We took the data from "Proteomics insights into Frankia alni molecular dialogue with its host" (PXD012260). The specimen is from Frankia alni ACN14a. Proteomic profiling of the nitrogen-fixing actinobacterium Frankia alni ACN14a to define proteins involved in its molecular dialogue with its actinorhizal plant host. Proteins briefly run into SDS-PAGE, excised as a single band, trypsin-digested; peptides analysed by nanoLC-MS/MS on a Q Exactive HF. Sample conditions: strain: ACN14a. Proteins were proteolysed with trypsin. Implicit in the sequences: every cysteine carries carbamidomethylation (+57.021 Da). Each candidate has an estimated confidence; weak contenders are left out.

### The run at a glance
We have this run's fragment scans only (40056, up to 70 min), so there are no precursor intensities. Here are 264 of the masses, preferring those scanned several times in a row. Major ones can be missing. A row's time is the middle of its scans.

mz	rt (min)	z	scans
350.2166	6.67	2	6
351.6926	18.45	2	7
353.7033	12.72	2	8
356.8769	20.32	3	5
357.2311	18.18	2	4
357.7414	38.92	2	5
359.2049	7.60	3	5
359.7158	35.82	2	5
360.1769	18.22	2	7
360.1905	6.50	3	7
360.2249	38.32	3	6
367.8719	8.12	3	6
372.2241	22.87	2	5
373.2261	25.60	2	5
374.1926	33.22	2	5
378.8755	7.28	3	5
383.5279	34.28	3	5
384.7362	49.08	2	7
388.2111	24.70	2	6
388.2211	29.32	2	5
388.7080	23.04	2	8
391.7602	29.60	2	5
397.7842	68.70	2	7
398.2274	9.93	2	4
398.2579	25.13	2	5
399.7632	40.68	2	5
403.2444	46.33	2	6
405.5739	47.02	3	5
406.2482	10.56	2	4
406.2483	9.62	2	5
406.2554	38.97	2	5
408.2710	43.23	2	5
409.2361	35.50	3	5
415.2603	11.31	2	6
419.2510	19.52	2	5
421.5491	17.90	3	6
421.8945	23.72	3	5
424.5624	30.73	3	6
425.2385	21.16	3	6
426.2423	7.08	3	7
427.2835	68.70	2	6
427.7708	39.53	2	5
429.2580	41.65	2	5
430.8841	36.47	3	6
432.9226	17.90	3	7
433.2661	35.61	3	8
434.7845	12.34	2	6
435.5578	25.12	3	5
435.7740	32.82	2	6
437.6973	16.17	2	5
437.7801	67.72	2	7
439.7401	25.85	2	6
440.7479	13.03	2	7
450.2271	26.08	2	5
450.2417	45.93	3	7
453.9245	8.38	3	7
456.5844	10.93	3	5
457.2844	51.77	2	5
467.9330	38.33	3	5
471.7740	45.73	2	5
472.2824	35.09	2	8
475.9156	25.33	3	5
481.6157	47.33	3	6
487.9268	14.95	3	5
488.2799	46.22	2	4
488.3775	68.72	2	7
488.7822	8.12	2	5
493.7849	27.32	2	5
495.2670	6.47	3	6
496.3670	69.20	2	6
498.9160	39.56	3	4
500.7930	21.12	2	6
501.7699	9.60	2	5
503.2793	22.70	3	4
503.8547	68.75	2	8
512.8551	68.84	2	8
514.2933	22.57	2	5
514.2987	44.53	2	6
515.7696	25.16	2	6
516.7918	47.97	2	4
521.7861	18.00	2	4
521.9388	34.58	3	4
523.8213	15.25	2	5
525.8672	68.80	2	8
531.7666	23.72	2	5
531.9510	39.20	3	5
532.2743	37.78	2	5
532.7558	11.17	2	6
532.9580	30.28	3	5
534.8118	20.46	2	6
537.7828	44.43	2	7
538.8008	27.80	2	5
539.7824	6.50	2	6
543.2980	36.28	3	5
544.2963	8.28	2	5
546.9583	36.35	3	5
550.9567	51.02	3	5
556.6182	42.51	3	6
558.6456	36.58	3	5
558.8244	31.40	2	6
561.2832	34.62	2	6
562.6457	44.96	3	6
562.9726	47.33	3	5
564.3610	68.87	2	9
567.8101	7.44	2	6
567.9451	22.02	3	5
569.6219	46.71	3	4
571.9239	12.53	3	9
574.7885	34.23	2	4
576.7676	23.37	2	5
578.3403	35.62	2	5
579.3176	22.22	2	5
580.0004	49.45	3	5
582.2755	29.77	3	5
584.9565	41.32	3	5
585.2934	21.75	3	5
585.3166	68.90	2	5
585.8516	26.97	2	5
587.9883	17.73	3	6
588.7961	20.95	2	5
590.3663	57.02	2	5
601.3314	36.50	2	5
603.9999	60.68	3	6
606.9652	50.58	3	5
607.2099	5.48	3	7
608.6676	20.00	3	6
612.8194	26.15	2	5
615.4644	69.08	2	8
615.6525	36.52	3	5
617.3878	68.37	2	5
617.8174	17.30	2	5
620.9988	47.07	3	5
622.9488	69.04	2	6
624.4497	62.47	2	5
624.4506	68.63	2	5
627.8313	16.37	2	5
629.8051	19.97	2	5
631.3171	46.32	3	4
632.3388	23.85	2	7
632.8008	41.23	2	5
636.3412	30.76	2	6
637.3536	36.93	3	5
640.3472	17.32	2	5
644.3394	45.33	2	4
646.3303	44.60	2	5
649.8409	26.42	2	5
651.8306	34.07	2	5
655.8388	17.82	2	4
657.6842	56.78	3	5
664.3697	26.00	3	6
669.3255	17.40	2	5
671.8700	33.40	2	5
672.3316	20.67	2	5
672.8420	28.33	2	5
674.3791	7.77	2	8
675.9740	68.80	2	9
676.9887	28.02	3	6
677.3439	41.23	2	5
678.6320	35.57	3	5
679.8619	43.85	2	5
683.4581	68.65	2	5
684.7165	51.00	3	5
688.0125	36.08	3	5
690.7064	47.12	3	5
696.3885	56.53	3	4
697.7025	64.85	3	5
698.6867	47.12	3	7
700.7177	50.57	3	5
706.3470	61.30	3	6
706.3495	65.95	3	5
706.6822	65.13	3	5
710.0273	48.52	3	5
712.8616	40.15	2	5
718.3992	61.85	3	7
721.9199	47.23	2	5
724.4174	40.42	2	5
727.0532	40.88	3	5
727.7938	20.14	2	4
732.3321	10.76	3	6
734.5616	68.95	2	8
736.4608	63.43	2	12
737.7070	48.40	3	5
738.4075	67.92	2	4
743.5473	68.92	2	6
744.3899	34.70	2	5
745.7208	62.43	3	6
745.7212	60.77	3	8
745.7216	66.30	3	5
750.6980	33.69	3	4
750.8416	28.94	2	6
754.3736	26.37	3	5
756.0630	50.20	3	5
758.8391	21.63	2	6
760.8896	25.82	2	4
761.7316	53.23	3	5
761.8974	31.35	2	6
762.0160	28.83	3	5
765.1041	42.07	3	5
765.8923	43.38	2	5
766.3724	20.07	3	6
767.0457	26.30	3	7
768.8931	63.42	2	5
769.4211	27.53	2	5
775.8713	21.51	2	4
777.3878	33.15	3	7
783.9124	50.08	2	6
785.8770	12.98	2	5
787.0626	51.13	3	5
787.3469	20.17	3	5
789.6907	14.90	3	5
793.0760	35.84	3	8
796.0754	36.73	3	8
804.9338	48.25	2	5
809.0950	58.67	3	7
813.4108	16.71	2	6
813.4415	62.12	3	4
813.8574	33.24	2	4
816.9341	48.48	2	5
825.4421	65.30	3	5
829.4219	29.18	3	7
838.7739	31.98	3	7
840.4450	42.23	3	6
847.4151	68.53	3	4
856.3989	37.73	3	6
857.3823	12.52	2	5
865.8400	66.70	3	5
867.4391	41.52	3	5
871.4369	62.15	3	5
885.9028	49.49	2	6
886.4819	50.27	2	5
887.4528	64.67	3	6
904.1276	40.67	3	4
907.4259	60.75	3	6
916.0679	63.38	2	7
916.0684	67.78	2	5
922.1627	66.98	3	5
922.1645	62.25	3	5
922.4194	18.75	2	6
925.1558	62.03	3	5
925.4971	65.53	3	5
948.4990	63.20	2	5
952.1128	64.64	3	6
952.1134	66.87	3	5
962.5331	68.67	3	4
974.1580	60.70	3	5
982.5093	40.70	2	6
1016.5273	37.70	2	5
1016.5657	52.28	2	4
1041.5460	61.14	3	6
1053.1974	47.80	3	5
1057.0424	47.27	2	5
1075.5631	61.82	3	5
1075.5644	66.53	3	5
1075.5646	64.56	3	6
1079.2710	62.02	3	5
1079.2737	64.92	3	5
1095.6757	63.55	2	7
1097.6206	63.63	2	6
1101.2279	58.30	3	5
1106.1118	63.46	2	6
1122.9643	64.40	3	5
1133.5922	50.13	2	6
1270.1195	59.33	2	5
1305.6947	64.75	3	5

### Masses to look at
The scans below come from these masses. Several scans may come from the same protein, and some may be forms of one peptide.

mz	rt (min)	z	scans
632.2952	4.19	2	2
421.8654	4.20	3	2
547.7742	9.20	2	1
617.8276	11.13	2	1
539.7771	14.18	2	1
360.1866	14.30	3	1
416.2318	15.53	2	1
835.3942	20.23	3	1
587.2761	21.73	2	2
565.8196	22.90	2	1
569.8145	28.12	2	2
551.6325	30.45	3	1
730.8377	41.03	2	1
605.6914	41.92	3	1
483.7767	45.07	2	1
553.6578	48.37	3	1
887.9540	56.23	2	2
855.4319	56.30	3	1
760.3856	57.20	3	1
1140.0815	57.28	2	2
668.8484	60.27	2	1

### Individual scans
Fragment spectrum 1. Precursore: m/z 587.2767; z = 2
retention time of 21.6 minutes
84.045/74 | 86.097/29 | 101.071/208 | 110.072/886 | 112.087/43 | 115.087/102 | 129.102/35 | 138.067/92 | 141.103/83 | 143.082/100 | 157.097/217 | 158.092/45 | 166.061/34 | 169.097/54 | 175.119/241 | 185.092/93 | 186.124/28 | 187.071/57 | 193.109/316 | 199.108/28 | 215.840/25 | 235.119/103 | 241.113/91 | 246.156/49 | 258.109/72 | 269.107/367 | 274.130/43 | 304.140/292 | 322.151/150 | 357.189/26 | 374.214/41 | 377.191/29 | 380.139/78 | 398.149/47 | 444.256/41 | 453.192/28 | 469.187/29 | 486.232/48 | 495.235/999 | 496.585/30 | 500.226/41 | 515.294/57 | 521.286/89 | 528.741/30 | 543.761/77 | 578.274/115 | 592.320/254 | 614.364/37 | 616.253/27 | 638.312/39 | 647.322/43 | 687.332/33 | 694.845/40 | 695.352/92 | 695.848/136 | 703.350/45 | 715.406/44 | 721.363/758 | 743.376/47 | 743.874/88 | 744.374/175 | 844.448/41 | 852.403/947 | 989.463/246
Proposed sequence: SPHMEAFQAR [99%]
Explained peaks: imm. E-H2O 84.045, imm. Q 101.071, imm. H 110.072, imm. R-NH3 112.087, a2 157.097, y1-NH3 158.092, y1 175.119, b2 185.092, PH internal 235.119, HM-CO internal 241.113, y2 246.156, HM internal 269.107, b3-H2O 304.140, b3 322.151, y3-NH3 357.189, y3 374.214, HME-H2O internal 380.139, HME internal 398.149, b4 453.192, HMEA internal 469.187, y8-H2O(2+) 486.232, y8(2+) 495.235, b9(2+) 500.226, y4 521.286, y9(2+) 543.761, p-H2O(2+) 578.274, y5 592.320, y6-H2O 703.350, y6 721.363, y7 852.403, y8 989.463

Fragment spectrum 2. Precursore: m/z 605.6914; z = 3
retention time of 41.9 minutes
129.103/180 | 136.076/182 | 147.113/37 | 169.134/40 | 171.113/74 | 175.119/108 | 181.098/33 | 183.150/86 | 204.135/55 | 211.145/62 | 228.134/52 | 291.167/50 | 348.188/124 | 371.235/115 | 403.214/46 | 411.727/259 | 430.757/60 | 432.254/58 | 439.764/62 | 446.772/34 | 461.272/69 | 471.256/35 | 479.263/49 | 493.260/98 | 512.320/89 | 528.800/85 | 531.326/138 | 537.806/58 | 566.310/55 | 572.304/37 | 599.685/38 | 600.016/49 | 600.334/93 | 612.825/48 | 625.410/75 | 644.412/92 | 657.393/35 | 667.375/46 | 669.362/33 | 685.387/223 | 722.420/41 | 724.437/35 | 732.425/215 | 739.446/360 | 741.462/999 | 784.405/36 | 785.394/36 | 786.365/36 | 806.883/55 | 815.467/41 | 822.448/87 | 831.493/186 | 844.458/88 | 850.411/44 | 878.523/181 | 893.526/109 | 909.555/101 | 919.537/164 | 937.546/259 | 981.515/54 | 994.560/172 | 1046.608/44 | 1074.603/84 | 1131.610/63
Proposed sequence: RILELNPTHPLVSGLR [99%]
Explained peaks: GL internal 171.113, y1 175.119, PL-CO internal 183.150, PL internal 211.145, LN internal 228.134, y7(2+) 371.235, y8-H2O(2+) 430.757, y4 432.254, y8(2+) 439.764, b4 512.320, b9-H2O(2+) 528.800, y5 531.326, b9(2+) 537.806, p-H2O(3+) 599.685, p-NH3(3+) 600.016, y6 644.412, b6-NH3 722.420, y7-NH3 724.437, b6 739.446, y7 741.462, y8 878.523, a8 909.555, b8-H2O 919.537, b8 937.546, a9 1046.608, b9 1074.603
Probable second peptide in the scan: KGDAVTIHYVGTLLGSGK (3+), giving y1 147.113, y2 204.135, y3 291.167, y4 348.188, y5 461.272, b5 471.256, b6 572.304, b7 685.387, y8 732.425, b8 822.448, y9 831.493, y10 994.560, y11 1131.610

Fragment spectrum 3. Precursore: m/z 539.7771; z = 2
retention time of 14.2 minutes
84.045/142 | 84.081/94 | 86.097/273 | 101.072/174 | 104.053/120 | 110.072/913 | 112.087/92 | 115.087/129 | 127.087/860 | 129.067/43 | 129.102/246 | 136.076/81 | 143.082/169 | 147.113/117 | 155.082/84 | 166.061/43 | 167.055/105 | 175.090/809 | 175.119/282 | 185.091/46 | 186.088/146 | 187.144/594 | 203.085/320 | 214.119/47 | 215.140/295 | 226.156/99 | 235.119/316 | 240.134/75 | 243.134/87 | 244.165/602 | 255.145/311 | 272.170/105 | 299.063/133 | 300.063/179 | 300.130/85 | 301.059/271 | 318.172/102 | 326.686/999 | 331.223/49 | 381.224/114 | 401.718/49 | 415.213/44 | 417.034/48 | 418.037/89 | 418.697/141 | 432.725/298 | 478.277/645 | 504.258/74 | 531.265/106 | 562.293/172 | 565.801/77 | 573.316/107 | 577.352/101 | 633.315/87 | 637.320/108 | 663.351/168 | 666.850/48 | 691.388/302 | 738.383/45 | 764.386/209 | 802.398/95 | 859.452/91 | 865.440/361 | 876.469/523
Proposed sequence: AMGQNVPHPK [99%]
Explained peaks: imm. Q-NH3 84.045, imm. K-NH3 84.081, imm. Q 101.072, imm. M 104.053, imm. H 110.072, y1-H2O 129.102, y1 147.113, a2 175.090, b2 203.085, y2-H2O 226.156, y2 244.165, GQN internal 300.130, y3 381.224, y7-NH3(2+) 401.718, y4 478.277, y9(2+) 504.258, p-NH3(2+) 531.265, y6 691.388, y8 876.469

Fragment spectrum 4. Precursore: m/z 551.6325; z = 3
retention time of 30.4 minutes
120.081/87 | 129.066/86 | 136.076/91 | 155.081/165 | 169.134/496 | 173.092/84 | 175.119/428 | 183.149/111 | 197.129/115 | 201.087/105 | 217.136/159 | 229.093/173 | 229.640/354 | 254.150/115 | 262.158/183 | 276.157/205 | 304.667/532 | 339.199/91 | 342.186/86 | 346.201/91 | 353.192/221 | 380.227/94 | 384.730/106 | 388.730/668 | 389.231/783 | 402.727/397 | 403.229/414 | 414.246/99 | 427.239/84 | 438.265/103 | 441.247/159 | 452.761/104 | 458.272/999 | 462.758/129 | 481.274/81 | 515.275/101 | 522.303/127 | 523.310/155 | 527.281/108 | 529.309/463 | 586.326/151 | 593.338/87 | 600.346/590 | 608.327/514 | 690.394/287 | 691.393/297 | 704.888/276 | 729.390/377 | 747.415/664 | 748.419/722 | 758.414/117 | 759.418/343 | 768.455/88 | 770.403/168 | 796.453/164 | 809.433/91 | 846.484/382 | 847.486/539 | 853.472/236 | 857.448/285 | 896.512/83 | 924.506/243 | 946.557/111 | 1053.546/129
Proposed sequence: LMNRAPLGAEAAPSVR [99%]
Explained peaks: y1 175.119, a2 217.136, y4(2+) 229.640, b6(2+) 342.186, b8(2+) 427.239, y4-NH3 441.247, y4 458.272, b9(2+) 462.758, b4 515.275, b10(2+) 527.281, y5 529.309, y6 600.346, y14(2+) 704.888, y7 729.390, a7 768.455, y15(2+) 770.403, b7 796.453, b8 853.472, y9 857.448, a9 896.512, b9 924.506, b10 1053.546
Probable second peptide in the scan: RLSGHGPVVGPAFTVR (3+), giving b4 414.246, y4 522.303, y5 593.338, b6 608.327, y6 690.394, y7 747.415, y8 846.484

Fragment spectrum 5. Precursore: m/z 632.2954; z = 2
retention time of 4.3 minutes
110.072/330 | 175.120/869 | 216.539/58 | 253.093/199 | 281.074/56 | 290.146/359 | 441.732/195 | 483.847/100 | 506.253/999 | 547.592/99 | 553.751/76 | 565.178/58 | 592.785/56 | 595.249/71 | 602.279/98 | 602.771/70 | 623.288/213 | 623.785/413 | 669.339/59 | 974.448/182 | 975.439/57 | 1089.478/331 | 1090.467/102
Proposed sequence: HDEGRHLEDR [99%]
Explained peaks: imm. H 110.072, y1 175.120, b2 253.093, y2 290.146, y7(2+) 441.732, y8(2+) 506.253, p-H2O(2+) 623.288, p-NH3(2+) 623.785, y5 669.339, b8 974.448, b9 1089.478

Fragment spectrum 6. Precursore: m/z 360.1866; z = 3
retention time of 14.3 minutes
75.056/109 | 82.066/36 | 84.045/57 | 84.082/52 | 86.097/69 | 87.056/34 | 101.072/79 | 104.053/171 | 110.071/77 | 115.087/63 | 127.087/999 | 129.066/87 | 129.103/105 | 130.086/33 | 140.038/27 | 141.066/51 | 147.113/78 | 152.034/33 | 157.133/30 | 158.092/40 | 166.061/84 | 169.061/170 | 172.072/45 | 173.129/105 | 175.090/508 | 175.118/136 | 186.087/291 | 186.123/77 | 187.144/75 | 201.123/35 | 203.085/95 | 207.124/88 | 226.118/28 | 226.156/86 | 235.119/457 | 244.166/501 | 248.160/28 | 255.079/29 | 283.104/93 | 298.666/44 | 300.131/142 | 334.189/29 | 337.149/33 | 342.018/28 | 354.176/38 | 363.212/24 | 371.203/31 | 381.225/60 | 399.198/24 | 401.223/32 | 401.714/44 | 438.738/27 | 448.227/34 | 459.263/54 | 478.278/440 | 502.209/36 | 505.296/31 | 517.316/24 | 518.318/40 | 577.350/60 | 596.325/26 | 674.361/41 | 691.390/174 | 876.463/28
Same neutral mass as scan 3, at another charge and at about the same time. The peaks in common include that scan's b2, y1, y2, y3, y4, y6 and y8.
Proposed sequence: AMGQNVPHPK [99%]
Explained peaks: imm. Q-NH3 84.045, imm. K-NH3 84.082, imm. N 87.056, imm. Q 101.072, imm. M 104.053, imm. H 110.071, y1-H2O 129.103, y1-NH3 130.086, y1 147.113, a2 175.090, b2 203.085, y2-H2O 226.156, y2 244.166, GQN internal 300.131, VPH internal 334.189, y3-H2O 363.212, y3 381.225, GQNV internal 399.198, y7-NH3(2+) 401.714, y8(2+) 438.738, NVPH internal 448.227, y4 478.278, b5 502.209, y5 577.350, y6-NH3 674.361, y6 691.390, y8 876.463

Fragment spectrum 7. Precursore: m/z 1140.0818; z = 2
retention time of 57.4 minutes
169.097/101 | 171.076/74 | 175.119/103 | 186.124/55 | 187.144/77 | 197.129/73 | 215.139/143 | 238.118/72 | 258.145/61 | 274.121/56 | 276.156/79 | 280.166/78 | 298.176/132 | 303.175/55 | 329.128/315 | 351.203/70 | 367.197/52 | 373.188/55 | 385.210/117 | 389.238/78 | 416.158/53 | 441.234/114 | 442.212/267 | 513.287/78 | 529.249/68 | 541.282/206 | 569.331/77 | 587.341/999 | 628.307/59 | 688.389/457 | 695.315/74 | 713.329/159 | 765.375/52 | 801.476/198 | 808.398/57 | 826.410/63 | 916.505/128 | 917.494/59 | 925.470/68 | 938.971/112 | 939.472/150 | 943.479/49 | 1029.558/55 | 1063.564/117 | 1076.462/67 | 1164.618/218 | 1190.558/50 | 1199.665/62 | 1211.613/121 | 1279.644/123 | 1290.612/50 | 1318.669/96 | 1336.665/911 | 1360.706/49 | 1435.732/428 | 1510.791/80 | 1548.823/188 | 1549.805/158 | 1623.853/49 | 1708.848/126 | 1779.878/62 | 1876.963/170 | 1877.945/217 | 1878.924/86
Proposed sequence: LTTSPACLVGDTFDITPTLEK [99%]
Explained peaks: PA internal 169.097, a2 187.144, b2-H2O 197.129, b2 215.139, y2-H2O 258.145, CL internal 274.121, y2 276.156, b3-H2O 298.176, PAC internal 329.128, CLV internal 373.188, b4-H2O 385.210, y3 389.238, SPAC internal 416.158, PTLE internal 441.234, PACL internal 442.212, PACLV internal 541.282, y5-H2O 569.331, y5 587.341, y6 688.389, b7-H2O 713.329, y7 801.476, b8-H2O 826.410, y8 916.505, b9-H2O 925.470, y17(2+) 938.971, y17(2+) M+1 939.472, b9 943.479, y9 1063.564, y10 1164.618, y11 1279.644, y12-H2O 1318.669, y12 1336.665, y13 1435.732, y14 1548.823, y15 1708.848, y16 1779.878, y17 1876.963

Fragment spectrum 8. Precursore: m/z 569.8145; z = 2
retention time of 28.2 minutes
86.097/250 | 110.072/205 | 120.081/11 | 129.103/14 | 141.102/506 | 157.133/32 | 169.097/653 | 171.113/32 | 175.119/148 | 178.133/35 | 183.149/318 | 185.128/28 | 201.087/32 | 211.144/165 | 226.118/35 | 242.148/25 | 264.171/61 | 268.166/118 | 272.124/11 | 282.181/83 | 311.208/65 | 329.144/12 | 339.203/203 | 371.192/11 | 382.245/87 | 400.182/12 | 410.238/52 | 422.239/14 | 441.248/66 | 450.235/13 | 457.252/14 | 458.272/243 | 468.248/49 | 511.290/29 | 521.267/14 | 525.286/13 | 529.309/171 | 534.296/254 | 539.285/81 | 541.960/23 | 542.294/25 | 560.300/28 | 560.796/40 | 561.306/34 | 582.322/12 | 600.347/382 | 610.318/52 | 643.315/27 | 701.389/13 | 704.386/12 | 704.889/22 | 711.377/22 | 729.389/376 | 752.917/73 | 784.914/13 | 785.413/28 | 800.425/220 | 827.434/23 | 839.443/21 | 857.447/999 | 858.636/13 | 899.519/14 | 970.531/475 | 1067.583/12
Relative to scan 4, the neutral mass is about 514.26 Da lighter. Shared peaks include scan 4's y1, y4, y5, y6, y7 and y9. Moved by the same mass: scan 4's b8 to 339.203 (b4 here), b9 to 410.238 (b5 here), b10 to 539.285 (b6 here).
Proposed sequence: APLGAEAAPSVR [99%]
Explained peaks: imm. L/I 86.097, a2 141.102, b2 169.097, LG internal 171.113, y1 175.119, PL-CO internal 183.149, AE internal 201.087, PL internal 211.144, LGA internal 242.148, b3-H2O 264.171, PLG internal 268.166, AEA internal 272.124, b3 282.181, a4 311.208, GAEA internal 329.144, b4 339.203, LGAE internal 371.192, a5 382.245, b5 410.238, y4-NH3 441.248, y4 458.272, PLGAE internal 468.248, a6 511.290, b6-H2O 521.267, y11-H2O(2+) 525.286, y5 529.309, y11(2+) 534.296, b6 539.285, p-NH3(2+) 561.306, a7 582.322, y6 600.347, b7 610.318, y7-H2O 711.377, y7 729.389, y8 800.425, y9-H2O 839.443, y9 857.447, y10 970.531, y11 1067.583

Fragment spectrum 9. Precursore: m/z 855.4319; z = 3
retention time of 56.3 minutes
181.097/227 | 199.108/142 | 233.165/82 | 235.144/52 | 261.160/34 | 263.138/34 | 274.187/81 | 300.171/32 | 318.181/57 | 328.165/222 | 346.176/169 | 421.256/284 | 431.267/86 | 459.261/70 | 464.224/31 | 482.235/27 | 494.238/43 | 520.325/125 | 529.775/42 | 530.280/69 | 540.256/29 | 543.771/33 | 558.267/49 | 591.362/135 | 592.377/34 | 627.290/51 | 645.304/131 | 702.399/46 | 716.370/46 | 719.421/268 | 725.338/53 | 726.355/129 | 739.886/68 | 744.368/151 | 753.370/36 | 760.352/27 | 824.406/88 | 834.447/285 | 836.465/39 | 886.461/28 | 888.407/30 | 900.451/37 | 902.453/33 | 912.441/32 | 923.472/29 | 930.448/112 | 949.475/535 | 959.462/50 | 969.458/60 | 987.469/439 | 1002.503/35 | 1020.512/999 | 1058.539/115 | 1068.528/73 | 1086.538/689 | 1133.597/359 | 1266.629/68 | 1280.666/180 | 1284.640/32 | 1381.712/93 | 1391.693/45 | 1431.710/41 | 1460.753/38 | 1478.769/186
Proposed sequence: YVASHSVWGVPTFIADDQAVFVR [99%]
Explained peaks: PT-H2O internal 181.097, PT internal 199.108, FI-CO internal 233.165, a2 235.144, FI internal 261.160, b2 263.138, y2 274.187, AVF internal 318.181, PTF-H2O internal 328.165, PTF internal 346.176, y3 421.256, PTFI internal 459.261, b9(2+) 494.238, y4 520.325, b5-H2O 540.256, b10(2+) 543.771, b5 558.267, y5 591.362, b6-H2O 627.290, b6 645.304, y6-NH3 702.399, a7 716.370, y6 719.421, b7-H2O 726.355, y13(2+) 739.886, b7 744.368, y7 834.447, y16-NH3(2+) 902.453, b8-H2O 912.441, b8 930.448, y8 949.475, b9-H2O 969.458, b9 987.469, y9-H2O 1002.503, y9 1020.512, a10 1058.539, b10-H2O 1068.528, b10 1086.538, y10 1133.597, b12-H2O 1266.629, y11 1280.666, b12 1284.640, y12 1381.712, b13 1431.710, y13-H2O 1460.753, y13 1478.769

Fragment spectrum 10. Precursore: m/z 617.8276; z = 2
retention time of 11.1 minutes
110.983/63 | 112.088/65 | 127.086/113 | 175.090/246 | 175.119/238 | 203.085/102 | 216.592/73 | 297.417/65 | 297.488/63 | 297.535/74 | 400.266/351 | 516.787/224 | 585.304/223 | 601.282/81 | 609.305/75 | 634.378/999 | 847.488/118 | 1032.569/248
Compared with scan 3, the neutral mass is about 156.10 Da heavier. Shared peaks include scan 3's b2. Shifted by that mass: that scan's y2 to 400.266 (y3 here), y4 to 634.378 (y5 here), y6 to 847.488 (y7 here), y8 to 1032.569 (y9 here).
Proposed sequence: AMGQNVPHPKR [99%]
Explained peaks: imm. R-NH3 112.088, a2 175.090, y1 175.119, b2 203.085, y3 400.266, y9(2+) 516.787, b6 601.282, y5 634.378, y7 847.488, y9 1032.569

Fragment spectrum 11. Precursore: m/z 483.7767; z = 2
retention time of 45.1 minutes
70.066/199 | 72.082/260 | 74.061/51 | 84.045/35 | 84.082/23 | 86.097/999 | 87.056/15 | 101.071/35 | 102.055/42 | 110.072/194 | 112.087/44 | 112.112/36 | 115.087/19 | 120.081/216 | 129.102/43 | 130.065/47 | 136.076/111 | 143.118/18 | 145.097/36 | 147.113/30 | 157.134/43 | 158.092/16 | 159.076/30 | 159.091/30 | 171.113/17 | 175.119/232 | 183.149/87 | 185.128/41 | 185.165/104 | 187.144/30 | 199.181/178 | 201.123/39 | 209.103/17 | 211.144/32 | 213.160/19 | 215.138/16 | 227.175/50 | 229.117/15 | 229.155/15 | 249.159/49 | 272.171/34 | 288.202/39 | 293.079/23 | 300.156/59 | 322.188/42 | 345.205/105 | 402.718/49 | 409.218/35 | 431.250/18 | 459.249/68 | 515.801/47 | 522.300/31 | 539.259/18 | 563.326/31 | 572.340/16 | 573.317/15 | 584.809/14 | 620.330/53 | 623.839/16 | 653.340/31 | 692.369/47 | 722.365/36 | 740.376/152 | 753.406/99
Proposed sequence: LLSMIYAR [99%]
Explained peaks: imm. L/I 86.097, imm. R-NH3 112.087, imm. Y 136.076, y1-NH3 158.092, y1 175.119, a2 199.181, LS internal 201.123, b2 227.175, y3 409.218, y4 522.300, y5 653.340, y6-H2O 722.365, y6 740.376

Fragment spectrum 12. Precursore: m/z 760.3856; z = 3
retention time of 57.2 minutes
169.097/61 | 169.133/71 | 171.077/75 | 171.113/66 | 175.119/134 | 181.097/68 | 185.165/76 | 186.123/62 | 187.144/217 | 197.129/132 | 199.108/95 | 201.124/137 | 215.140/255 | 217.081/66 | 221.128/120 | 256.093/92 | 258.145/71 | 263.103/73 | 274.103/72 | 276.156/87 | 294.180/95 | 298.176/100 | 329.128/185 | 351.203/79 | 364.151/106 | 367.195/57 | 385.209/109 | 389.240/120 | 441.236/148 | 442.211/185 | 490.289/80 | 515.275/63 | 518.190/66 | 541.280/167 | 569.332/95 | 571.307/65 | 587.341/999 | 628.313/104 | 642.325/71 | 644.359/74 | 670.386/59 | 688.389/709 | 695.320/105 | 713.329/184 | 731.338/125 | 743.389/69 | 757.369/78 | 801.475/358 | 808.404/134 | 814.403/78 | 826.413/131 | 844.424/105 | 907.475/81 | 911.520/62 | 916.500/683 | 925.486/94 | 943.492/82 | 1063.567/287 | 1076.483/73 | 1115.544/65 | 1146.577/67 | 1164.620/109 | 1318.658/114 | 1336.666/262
Same neutral mass as scan 7, in a different charge state and at about the same time. The peaks in common include that scan's y3, y5, y6, y7, y8, y9, y10 and y12.
Proposed sequence: LTTSPACLVGDTFDITPTLEK [99%]
Explained peaks: PA internal 169.097, TP-CO internal 171.113, TP-H2O internal 181.097, a2 187.144, b2-H2O 197.129, TP internal 199.108, b2 215.140, DT internal 217.081, GDT-H2O internal 256.093, y2-H2O 258.145, FD internal 263.103, GDT internal 274.103, y2 276.156, b3-H2O 298.176, PAC internal 329.128, DTF internal 364.151, b4-H2O 385.209, y3 389.240, PTLE internal 441.236, PACL internal 442.211, y4 490.289, PACLV internal 541.280, y5-H2O 569.332, b6 571.307, y5 587.341, y6 688.389, b7-H2O 713.329, b7 731.338, y7 801.475, b8-H2O 826.413, b8 844.424, y8 916.500, b9-H2O 925.486, b9 943.492, y9 1063.567, b11 1115.544, y10 1164.620, y12-H2O 1318.658, y12 1336.666

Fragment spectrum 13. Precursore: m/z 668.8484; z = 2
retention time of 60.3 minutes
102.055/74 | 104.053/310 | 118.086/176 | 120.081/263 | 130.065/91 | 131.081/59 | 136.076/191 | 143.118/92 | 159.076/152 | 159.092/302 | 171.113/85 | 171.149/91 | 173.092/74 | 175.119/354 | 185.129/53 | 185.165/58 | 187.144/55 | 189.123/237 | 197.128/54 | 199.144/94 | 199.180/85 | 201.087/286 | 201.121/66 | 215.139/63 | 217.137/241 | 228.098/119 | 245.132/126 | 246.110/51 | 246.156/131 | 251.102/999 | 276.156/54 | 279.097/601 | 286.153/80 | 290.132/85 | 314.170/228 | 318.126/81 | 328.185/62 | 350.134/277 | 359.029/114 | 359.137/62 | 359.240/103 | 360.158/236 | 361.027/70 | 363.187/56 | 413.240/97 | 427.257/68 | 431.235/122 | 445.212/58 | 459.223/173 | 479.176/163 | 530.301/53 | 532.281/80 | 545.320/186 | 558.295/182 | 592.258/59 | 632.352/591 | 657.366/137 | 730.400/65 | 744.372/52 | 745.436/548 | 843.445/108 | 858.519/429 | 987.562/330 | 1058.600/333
Proposed sequence: DYAELLSWLAR [99%]
Explained peaks: imm. E 102.055, imm. Y 136.076, imm. W 159.092, AE-CO internal 173.092, y1 175.119, LA internal 185.129, AE internal 201.087, LS internal 201.121, y2 246.156, a2 251.102, b2 279.097, AEL internal 314.170, b3 350.134, y3 359.240, AELL internal 427.257, b4 479.176, y4 545.320, b5 592.258, y5 632.352, y6 745.436, y7 858.519, y8 987.562, y9 1058.600
Probable second peptide in the scan: MLDVVVWMSSAV (2+), giving y1 118.086, y2 189.123, b2 245.132, y3 276.156, b3 360.158, y4 363.187, b5 558.295, b6 657.366, b7 843.445

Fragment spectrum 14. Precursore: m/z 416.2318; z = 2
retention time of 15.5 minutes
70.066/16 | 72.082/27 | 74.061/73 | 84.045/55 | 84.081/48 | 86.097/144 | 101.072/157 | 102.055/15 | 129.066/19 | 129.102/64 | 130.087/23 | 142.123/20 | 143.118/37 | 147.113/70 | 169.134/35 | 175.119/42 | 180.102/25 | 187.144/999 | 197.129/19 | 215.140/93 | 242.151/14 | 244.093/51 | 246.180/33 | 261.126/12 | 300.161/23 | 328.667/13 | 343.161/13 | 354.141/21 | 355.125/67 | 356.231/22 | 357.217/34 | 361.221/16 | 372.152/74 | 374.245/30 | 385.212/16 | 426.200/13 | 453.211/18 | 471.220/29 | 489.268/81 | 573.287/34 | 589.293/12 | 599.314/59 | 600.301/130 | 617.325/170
Proposed sequence: TLQDQVK [99%]
Explained peaks: imm. V 72.082, a1 74.061, imm. Q-NH3 84.045, imm. K-NH3 84.081, imm. L/I 86.097, imm. Q 101.072, y1-H2O 129.102, y1-NH3 130.087, y1 147.113, a2 187.144, b2-H2O 197.129, b2 215.140, LQ internal 242.151, QD internal 244.093, y2 246.180, y5-H2O(2+) 300.161, DQV internal 343.161, y3-H2O 356.231, y3-NH3 357.217, QDQ internal 372.152, y3 374.245, QDQV internal 471.220, y4 489.268, y5-H2O 599.314, y5-NH3 600.301, y5 617.325

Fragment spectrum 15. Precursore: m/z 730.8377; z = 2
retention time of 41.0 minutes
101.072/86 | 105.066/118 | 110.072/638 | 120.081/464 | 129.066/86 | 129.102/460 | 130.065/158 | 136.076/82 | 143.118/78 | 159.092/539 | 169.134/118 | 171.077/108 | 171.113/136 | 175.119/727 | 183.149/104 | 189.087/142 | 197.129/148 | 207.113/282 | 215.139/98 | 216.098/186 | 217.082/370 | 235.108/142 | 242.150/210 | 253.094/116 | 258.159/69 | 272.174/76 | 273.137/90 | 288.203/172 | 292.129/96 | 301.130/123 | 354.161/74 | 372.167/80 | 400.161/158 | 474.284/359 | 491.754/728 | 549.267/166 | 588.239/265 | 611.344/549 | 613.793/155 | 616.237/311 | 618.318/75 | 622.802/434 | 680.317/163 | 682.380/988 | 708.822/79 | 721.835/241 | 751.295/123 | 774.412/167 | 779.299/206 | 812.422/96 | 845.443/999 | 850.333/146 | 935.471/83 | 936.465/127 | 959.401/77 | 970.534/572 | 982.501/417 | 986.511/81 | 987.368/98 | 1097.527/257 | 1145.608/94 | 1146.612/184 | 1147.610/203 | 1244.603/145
Proposed sequence: TDFDHYAHWLR [99%]
Explained peaks: imm. H 110.072, imm. F 120.081, imm. Y 136.076, imm. W 159.092, y1 175.119, a2 189.087, YA-CO internal 207.113, b2 217.082, YA internal 235.108, DH internal 253.094, HY-CO internal 273.137, y2 288.203, HY internal 301.130, HYA internal 372.167, FDH internal 400.161, y3 474.284, y7(2+) 491.754, y8(2+) 549.267, a5 588.239, y4 611.344, y9-H2O(2+) 613.793, b5 616.237, y9(2+) 622.802, y10(2+) 680.317, y5 682.380, p-H2O(2+) 721.835, b6 779.299, y6 845.443, b7 850.333, y7 982.501, y8 1097.527, y9 1244.603

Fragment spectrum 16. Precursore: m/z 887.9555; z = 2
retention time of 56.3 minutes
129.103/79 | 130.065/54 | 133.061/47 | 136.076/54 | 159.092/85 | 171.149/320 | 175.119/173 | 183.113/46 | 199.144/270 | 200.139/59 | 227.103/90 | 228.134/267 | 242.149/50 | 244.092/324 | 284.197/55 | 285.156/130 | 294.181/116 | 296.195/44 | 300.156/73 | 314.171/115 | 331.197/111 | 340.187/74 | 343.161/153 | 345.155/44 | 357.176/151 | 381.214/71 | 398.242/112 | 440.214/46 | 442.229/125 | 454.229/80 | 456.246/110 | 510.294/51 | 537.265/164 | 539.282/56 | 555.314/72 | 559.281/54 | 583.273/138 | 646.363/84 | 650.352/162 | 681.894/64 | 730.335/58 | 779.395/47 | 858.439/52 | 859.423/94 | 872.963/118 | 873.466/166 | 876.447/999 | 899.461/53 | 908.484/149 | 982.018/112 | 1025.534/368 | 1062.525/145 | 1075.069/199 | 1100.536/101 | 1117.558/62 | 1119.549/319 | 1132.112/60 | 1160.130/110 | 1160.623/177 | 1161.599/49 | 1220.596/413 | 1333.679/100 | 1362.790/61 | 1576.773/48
Proposed sequence: VVDQLTGWPELNEFK [99%]
Explained peaks: y1-H2O 129.103, imm. W 159.092, a2 171.149, b2 199.144, LN-CO internal 200.139, PE internal 227.103, LN internal 228.134, QL internal 242.149, DQ internal 244.092, y2 294.181, b3 314.171, PEL internal 340.187, VDQ internal 343.161, TGW internal 345.155, DQL internal 357.176, b4 442.229, PELN internal 454.229, VDQL internal 456.246, y4 537.265, b5 555.314, PELNE internal 583.273, y5 650.352, y6 779.395, y7-H2O 858.439, y7-NH3 859.423, y7 876.447, b8 899.461, y8 1062.525, y9 1119.549, y10 1220.596, y11 1333.679, y13 1576.773

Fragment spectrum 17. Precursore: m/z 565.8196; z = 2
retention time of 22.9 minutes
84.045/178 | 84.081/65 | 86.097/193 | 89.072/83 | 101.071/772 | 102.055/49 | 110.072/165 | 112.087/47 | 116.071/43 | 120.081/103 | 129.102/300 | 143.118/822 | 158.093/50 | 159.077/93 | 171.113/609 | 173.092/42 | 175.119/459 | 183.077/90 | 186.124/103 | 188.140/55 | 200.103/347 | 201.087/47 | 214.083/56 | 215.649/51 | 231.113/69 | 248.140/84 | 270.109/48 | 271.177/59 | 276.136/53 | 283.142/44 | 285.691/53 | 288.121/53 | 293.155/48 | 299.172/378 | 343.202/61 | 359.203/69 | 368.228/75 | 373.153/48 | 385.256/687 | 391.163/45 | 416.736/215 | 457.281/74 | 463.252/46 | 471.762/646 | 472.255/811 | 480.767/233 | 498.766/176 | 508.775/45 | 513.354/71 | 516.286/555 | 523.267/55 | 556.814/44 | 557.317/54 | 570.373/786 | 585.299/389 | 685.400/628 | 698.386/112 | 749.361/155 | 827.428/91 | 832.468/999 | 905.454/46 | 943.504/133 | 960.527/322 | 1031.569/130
Proposed sequence: VAQFDGKPLR [99%]
Explained peaks: imm. Q-NH3 84.045, imm. K-NH3 84.081, imm. L/I 86.097, imm. Q 101.071, imm. R-NH3 112.087, imm. F 120.081, a2 143.118, y1-NH3 158.093, b2 171.113, y1 175.119, GK internal 186.124, AQ internal 200.103, QF-CO internal 248.140, a3 271.177, QF internal 276.136, y5(2+) 285.691, b3 299.172, y6(2+) 343.202, y3-NH3 368.228, y3 385.256, QFD internal 391.163, y7(2+) 416.736, y8-H2O(2+) 471.762, y8-NH3(2+) 472.255, y8(2+) 480.767, y4 513.354, y9(2+) 516.286, p-H2O(2+) 556.814, p-H2O(2+) M+1 557.317, y5 570.373, y6 685.400, y7 832.468, y8-NH3 943.504, y8 960.527, y9 1031.569

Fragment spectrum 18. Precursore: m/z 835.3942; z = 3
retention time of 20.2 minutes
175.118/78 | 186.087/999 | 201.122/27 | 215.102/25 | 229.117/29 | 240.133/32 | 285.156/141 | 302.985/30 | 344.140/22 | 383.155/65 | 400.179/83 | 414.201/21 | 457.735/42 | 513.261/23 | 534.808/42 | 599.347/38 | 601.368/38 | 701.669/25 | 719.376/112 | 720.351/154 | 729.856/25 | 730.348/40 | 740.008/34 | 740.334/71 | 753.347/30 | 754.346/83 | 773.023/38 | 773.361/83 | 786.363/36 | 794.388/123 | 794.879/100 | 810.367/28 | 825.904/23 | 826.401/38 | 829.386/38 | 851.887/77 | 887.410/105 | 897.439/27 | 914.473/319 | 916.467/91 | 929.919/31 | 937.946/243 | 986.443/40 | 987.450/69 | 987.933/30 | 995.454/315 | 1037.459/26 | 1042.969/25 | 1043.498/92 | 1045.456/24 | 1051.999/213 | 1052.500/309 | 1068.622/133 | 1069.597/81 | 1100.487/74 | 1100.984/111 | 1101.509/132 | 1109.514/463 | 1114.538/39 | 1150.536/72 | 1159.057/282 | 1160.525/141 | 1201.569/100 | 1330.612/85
Proposed sequence: GQVDLDTADEKESAEPEREQQK as its M+2 isotope [99%]
Explained peaks: b2 186.087, DL-CO internal 201.122, VD internal 215.102, DL internal 229.117, b3 285.156, DLD internal 344.140, b4-NH3 383.155, b4 400.179, y7(2+) 457.735, b5 513.261, y12(2+) 729.856, y19(3+) 740.008, y20(3+) 773.023, y20(3+) M+1 773.361, y13(2+) 794.388, y14(2+) 851.887, y15(2+) 887.410, y7-NH3 897.439, y7 914.473, y16(2+) 937.946, y17-H2O(2+) 986.443, y17(2+) 995.454, y18-H2O(2+) 1042.969, y8 1043.498, y18(2+) 1051.999, y18(2+) M+1 1052.500, y19-H2O(2+) 1100.487, y19-NH3(2+) 1100.984, y19(2+) 1109.514, y9 1114.538, y20-NH3(2+) 1150.536, y20(2+) 1159.057, y10 1201.569, y11 1330.612

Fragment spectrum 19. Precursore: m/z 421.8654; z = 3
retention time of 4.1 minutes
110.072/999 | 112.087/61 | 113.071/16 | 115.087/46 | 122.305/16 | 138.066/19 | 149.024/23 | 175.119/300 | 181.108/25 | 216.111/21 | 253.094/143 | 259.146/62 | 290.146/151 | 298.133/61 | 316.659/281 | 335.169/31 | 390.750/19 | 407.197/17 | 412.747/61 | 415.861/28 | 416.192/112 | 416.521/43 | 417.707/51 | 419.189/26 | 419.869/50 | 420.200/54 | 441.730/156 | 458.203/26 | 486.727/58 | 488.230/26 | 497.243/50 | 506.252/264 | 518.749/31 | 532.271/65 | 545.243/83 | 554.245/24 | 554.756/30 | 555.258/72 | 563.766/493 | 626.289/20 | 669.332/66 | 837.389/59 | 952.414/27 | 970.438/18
Same neutral mass as scan 5, in a different charge state and at about the same time. Shared peaks include scan 5's b2, y1, y2, y5, y7(2+) and y8(2+).
Proposed sequence: HDEGRHLEDR [99%]
Explained peaks: imm. H 110.072, imm. R-NH3 112.087, y1 175.119, b2 253.094, y2 290.146, b5(2+) 298.133, y5(2+) 335.169, p-H2O(3+) 415.861, p-NH3(3+) 416.192, y3 419.189, y7(2+) 441.730, DEGR internal 458.203, y8-H2O(2+) 497.243, y8(2+) 506.252, y4 532.271, b9(2+) 545.243, y9-H2O(2+) 554.756, y9-NH3(2+) 555.258, y9(2+) 563.766, y5 669.332

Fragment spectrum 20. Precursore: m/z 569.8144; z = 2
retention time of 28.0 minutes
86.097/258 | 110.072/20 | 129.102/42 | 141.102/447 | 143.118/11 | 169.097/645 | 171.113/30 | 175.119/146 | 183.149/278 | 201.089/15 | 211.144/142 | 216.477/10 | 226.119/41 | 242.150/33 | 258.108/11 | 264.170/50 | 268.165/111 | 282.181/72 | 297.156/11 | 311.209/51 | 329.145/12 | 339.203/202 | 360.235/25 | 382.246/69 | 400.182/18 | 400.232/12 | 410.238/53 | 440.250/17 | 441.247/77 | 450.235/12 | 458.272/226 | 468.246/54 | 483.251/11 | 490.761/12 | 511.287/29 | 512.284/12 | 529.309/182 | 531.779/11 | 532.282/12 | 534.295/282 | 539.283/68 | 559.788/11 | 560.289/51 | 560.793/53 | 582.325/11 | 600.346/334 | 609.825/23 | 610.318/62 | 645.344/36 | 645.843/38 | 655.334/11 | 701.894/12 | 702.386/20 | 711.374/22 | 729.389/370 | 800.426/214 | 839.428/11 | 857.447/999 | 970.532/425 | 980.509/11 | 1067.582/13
The same precursor as scan 8 and at about the same time. The peaks in common include that scan's y5, y6, y7, y8, y9, y10, y11 and y11(2+).
Proposed sequence: APLGAEAAPSVR [99%]
Explained peaks: imm. L/I 86.097, a2 141.102, LG-CO internal 143.118, b2 169.097, LG internal 171.113, y1 175.119, PL-CO internal 183.149, AE internal 201.089, PL internal 211.144, LGA internal 242.150, GAE internal 258.108, b3-H2O 264.170, PLG internal 268.165, b3 282.181, a4 311.209, GAEA internal 329.145, b4 339.203, a5 382.246, b5 410.238, y4-NH3 441.247, y4 458.272, PLGAE internal 468.246, a6 511.287, y5-NH3 512.284, y5 529.309, y11(2+) 534.295, b6 539.283, a7 582.325, y6 600.346, b7 610.318, y7-H2O 711.374, y7 729.389, y8 800.426, y9 857.447, y10 970.532, y11 1067.582

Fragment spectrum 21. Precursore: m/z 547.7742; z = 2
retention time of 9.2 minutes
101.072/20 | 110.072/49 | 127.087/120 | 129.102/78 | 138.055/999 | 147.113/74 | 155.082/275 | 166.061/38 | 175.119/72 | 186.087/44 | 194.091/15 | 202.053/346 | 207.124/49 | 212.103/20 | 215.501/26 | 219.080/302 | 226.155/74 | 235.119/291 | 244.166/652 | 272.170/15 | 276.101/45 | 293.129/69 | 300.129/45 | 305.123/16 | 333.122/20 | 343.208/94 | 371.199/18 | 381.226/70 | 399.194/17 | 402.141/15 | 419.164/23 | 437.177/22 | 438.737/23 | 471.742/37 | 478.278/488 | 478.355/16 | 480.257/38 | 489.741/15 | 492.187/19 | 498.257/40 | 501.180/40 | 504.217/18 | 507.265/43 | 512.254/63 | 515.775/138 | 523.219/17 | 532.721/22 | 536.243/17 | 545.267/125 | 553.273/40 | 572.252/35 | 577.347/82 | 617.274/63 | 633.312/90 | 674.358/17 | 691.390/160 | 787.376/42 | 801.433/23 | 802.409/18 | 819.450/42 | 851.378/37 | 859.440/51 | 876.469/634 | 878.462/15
Compared with scan 3, the neutral mass is about 15.99 Da heavier. Shared peaks include that scan's y1, y2, y3, y4, y6 and y8. Shifted by that mass, divided by the ion's charge: scan 3's b2 to 219.080, y9(2+) to 512.254.
Proposed sequence: AM(+15.99)GQNVPHPK [99%]
Explained peaks: imm. Q 101.072, imm. H 110.072, y1-H2O 129.102, y1 147.113, b2-CH4SO 155.082, GQ internal 186.087, PH-CO internal 207.124, b3-CH4SO 212.103, b2 219.080, y2-H2O 226.155, PH internal 235.119, y2 244.166, b3 276.101, GQN internal 300.129, M(+15.99)GQ internal 333.122, y3 381.226, y8(2+) 438.737, y4 478.278, y9-CH4SO(2+) 480.257, b5-NH3 501.180, y9(2+) 512.254, p-CH4SO(2+) 515.775, b6-CH4SO 553.273, y5 577.347, b6 617.274, y6-NH3 674.358, y6 691.390, y7 819.450, b8 851.378, y8-NH3 859.440, y8 876.469

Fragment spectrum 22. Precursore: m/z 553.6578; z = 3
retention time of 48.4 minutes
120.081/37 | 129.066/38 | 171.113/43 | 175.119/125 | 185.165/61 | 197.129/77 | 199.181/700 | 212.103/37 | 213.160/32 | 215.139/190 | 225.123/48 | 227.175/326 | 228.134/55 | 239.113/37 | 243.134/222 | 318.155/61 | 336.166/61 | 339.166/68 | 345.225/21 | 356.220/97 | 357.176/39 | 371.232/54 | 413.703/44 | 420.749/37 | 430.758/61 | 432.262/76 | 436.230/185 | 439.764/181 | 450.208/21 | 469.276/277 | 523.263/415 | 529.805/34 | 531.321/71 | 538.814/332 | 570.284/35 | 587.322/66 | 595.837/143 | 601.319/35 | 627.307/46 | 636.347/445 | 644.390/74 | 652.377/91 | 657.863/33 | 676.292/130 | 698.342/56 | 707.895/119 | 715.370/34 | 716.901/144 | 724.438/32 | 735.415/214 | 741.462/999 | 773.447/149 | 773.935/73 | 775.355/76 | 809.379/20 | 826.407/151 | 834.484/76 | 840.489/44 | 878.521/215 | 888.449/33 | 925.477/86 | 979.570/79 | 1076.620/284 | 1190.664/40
Against scan 2, this peptide measures about 156.10 Da lighter. Shared peaks include that scan's y1, y5, y7, y7(2+), y8 and y8(2+). Moved by the same mass: that scan's b4 to 356.220 (b3 here).
Proposed sequence: ILELNPTHPLVSGLR [99%]
Explained peaks: GL internal 171.113, y1 175.119, LV-CO internal 185.165, a2 199.181, NP internal 212.103, LV internal 213.160, LE-CO internal 215.139, LE-H2O internal 225.123, b2 227.175, LN internal 228.134, TH internal 239.113, LE internal 243.134, PTH-H2O internal 318.155, PTH internal 336.166, ELN-H2O internal 339.166, y3 345.225, b3 356.220, ELN internal 357.176, y7(2+) 371.232, y8-H2O(2+) 430.758, y8(2+) 439.764, NPTH internal 450.208, y10-H2O(2+) 529.805, y5 531.321, y10(2+) 538.814, y11-NH3(2+) 587.322, y11(2+) 595.837, y12(2+) 652.377, y13-H2O(2+) 707.895, y13(2+) 716.901, y7-NH3 724.438, y7 741.462, y14(2+) 773.447, y8 878.521, y9 979.570, y10 1076.620, y11 1190.664

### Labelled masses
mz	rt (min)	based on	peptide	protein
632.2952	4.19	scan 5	HDEGRHLEDR	DSBA-like thioredoxin domain-containing protein (Q0RNC5)
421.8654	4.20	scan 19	HDEGRHLEDR	DSBA-like thioredoxin domain-containing protein (Q0RNC5)
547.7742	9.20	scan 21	AM(+15.99)GQNVPHPK	htpG
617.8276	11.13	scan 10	AMGQNVPHPKR	htpG
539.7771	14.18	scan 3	AMGQNVPHPK	htpG
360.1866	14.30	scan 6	AMGQNVPHPK	htpG
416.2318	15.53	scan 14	TLQDQVK	htpG
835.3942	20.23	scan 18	GQVDLDTADEKESAEPEREQQK as its M+2 isotope	htpG
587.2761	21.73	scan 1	SPHMEAFQAR	htpG
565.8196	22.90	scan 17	VAQFDGKPLR	htpG
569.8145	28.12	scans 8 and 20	APLGAEAAPSVR	DSBA-like thioredoxin domain-containing protein (Q0RNC5)
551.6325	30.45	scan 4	LMNRAPLGAEAAPSVR	DSBA-like thioredoxin domain-containing protein (Q0RNC5)
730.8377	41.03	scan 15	TDFDHYAHWLR	sdhC
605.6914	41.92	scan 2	RILELNPTHPLVSGLR	htpG
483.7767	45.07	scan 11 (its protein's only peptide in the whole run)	LLSMIYAR	ArsR-family transcriptional regulator (Q0RKE6) (rests on one peptide)
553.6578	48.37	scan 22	ILELNPTHPLVSGLR	htpG
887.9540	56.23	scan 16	VVDQLTGWPELNEFK	DSBA-like thioredoxin domain-containing protein (Q0RNC5)
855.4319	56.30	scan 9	YVASHSVWGVPTFIADDQAVFVR	DSBA-like thioredoxin domain-containing protein (Q0RNC5)
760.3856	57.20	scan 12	LTTSPACLVGDTFDITPTLEK	htpG
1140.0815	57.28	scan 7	LTTSPACLVGDTFDITPTLEK	htpG
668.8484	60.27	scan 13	DYAELLSWLAR	htpG

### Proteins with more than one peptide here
- Scans 1, 2, 3, 6, 7, 10, 12, 13, 14, 17, 18, 21 and 22: 10 peptides of Chaperone protein HtpG (htpG, Q0RIP0). These scans cover residues 458-467, 486-495, 500-521, 523-540, 548-568 and 572-597 of its 647 residues.
- Scans 4, 5, 8, 9, 16, 19 and 20: 5 peptides of DSBA-like thioredoxin domain-containing protein (FRAAL2315, Q0RNC5). These scans cover residues 104-113, 149-187 and 192-206 of its 212 residues.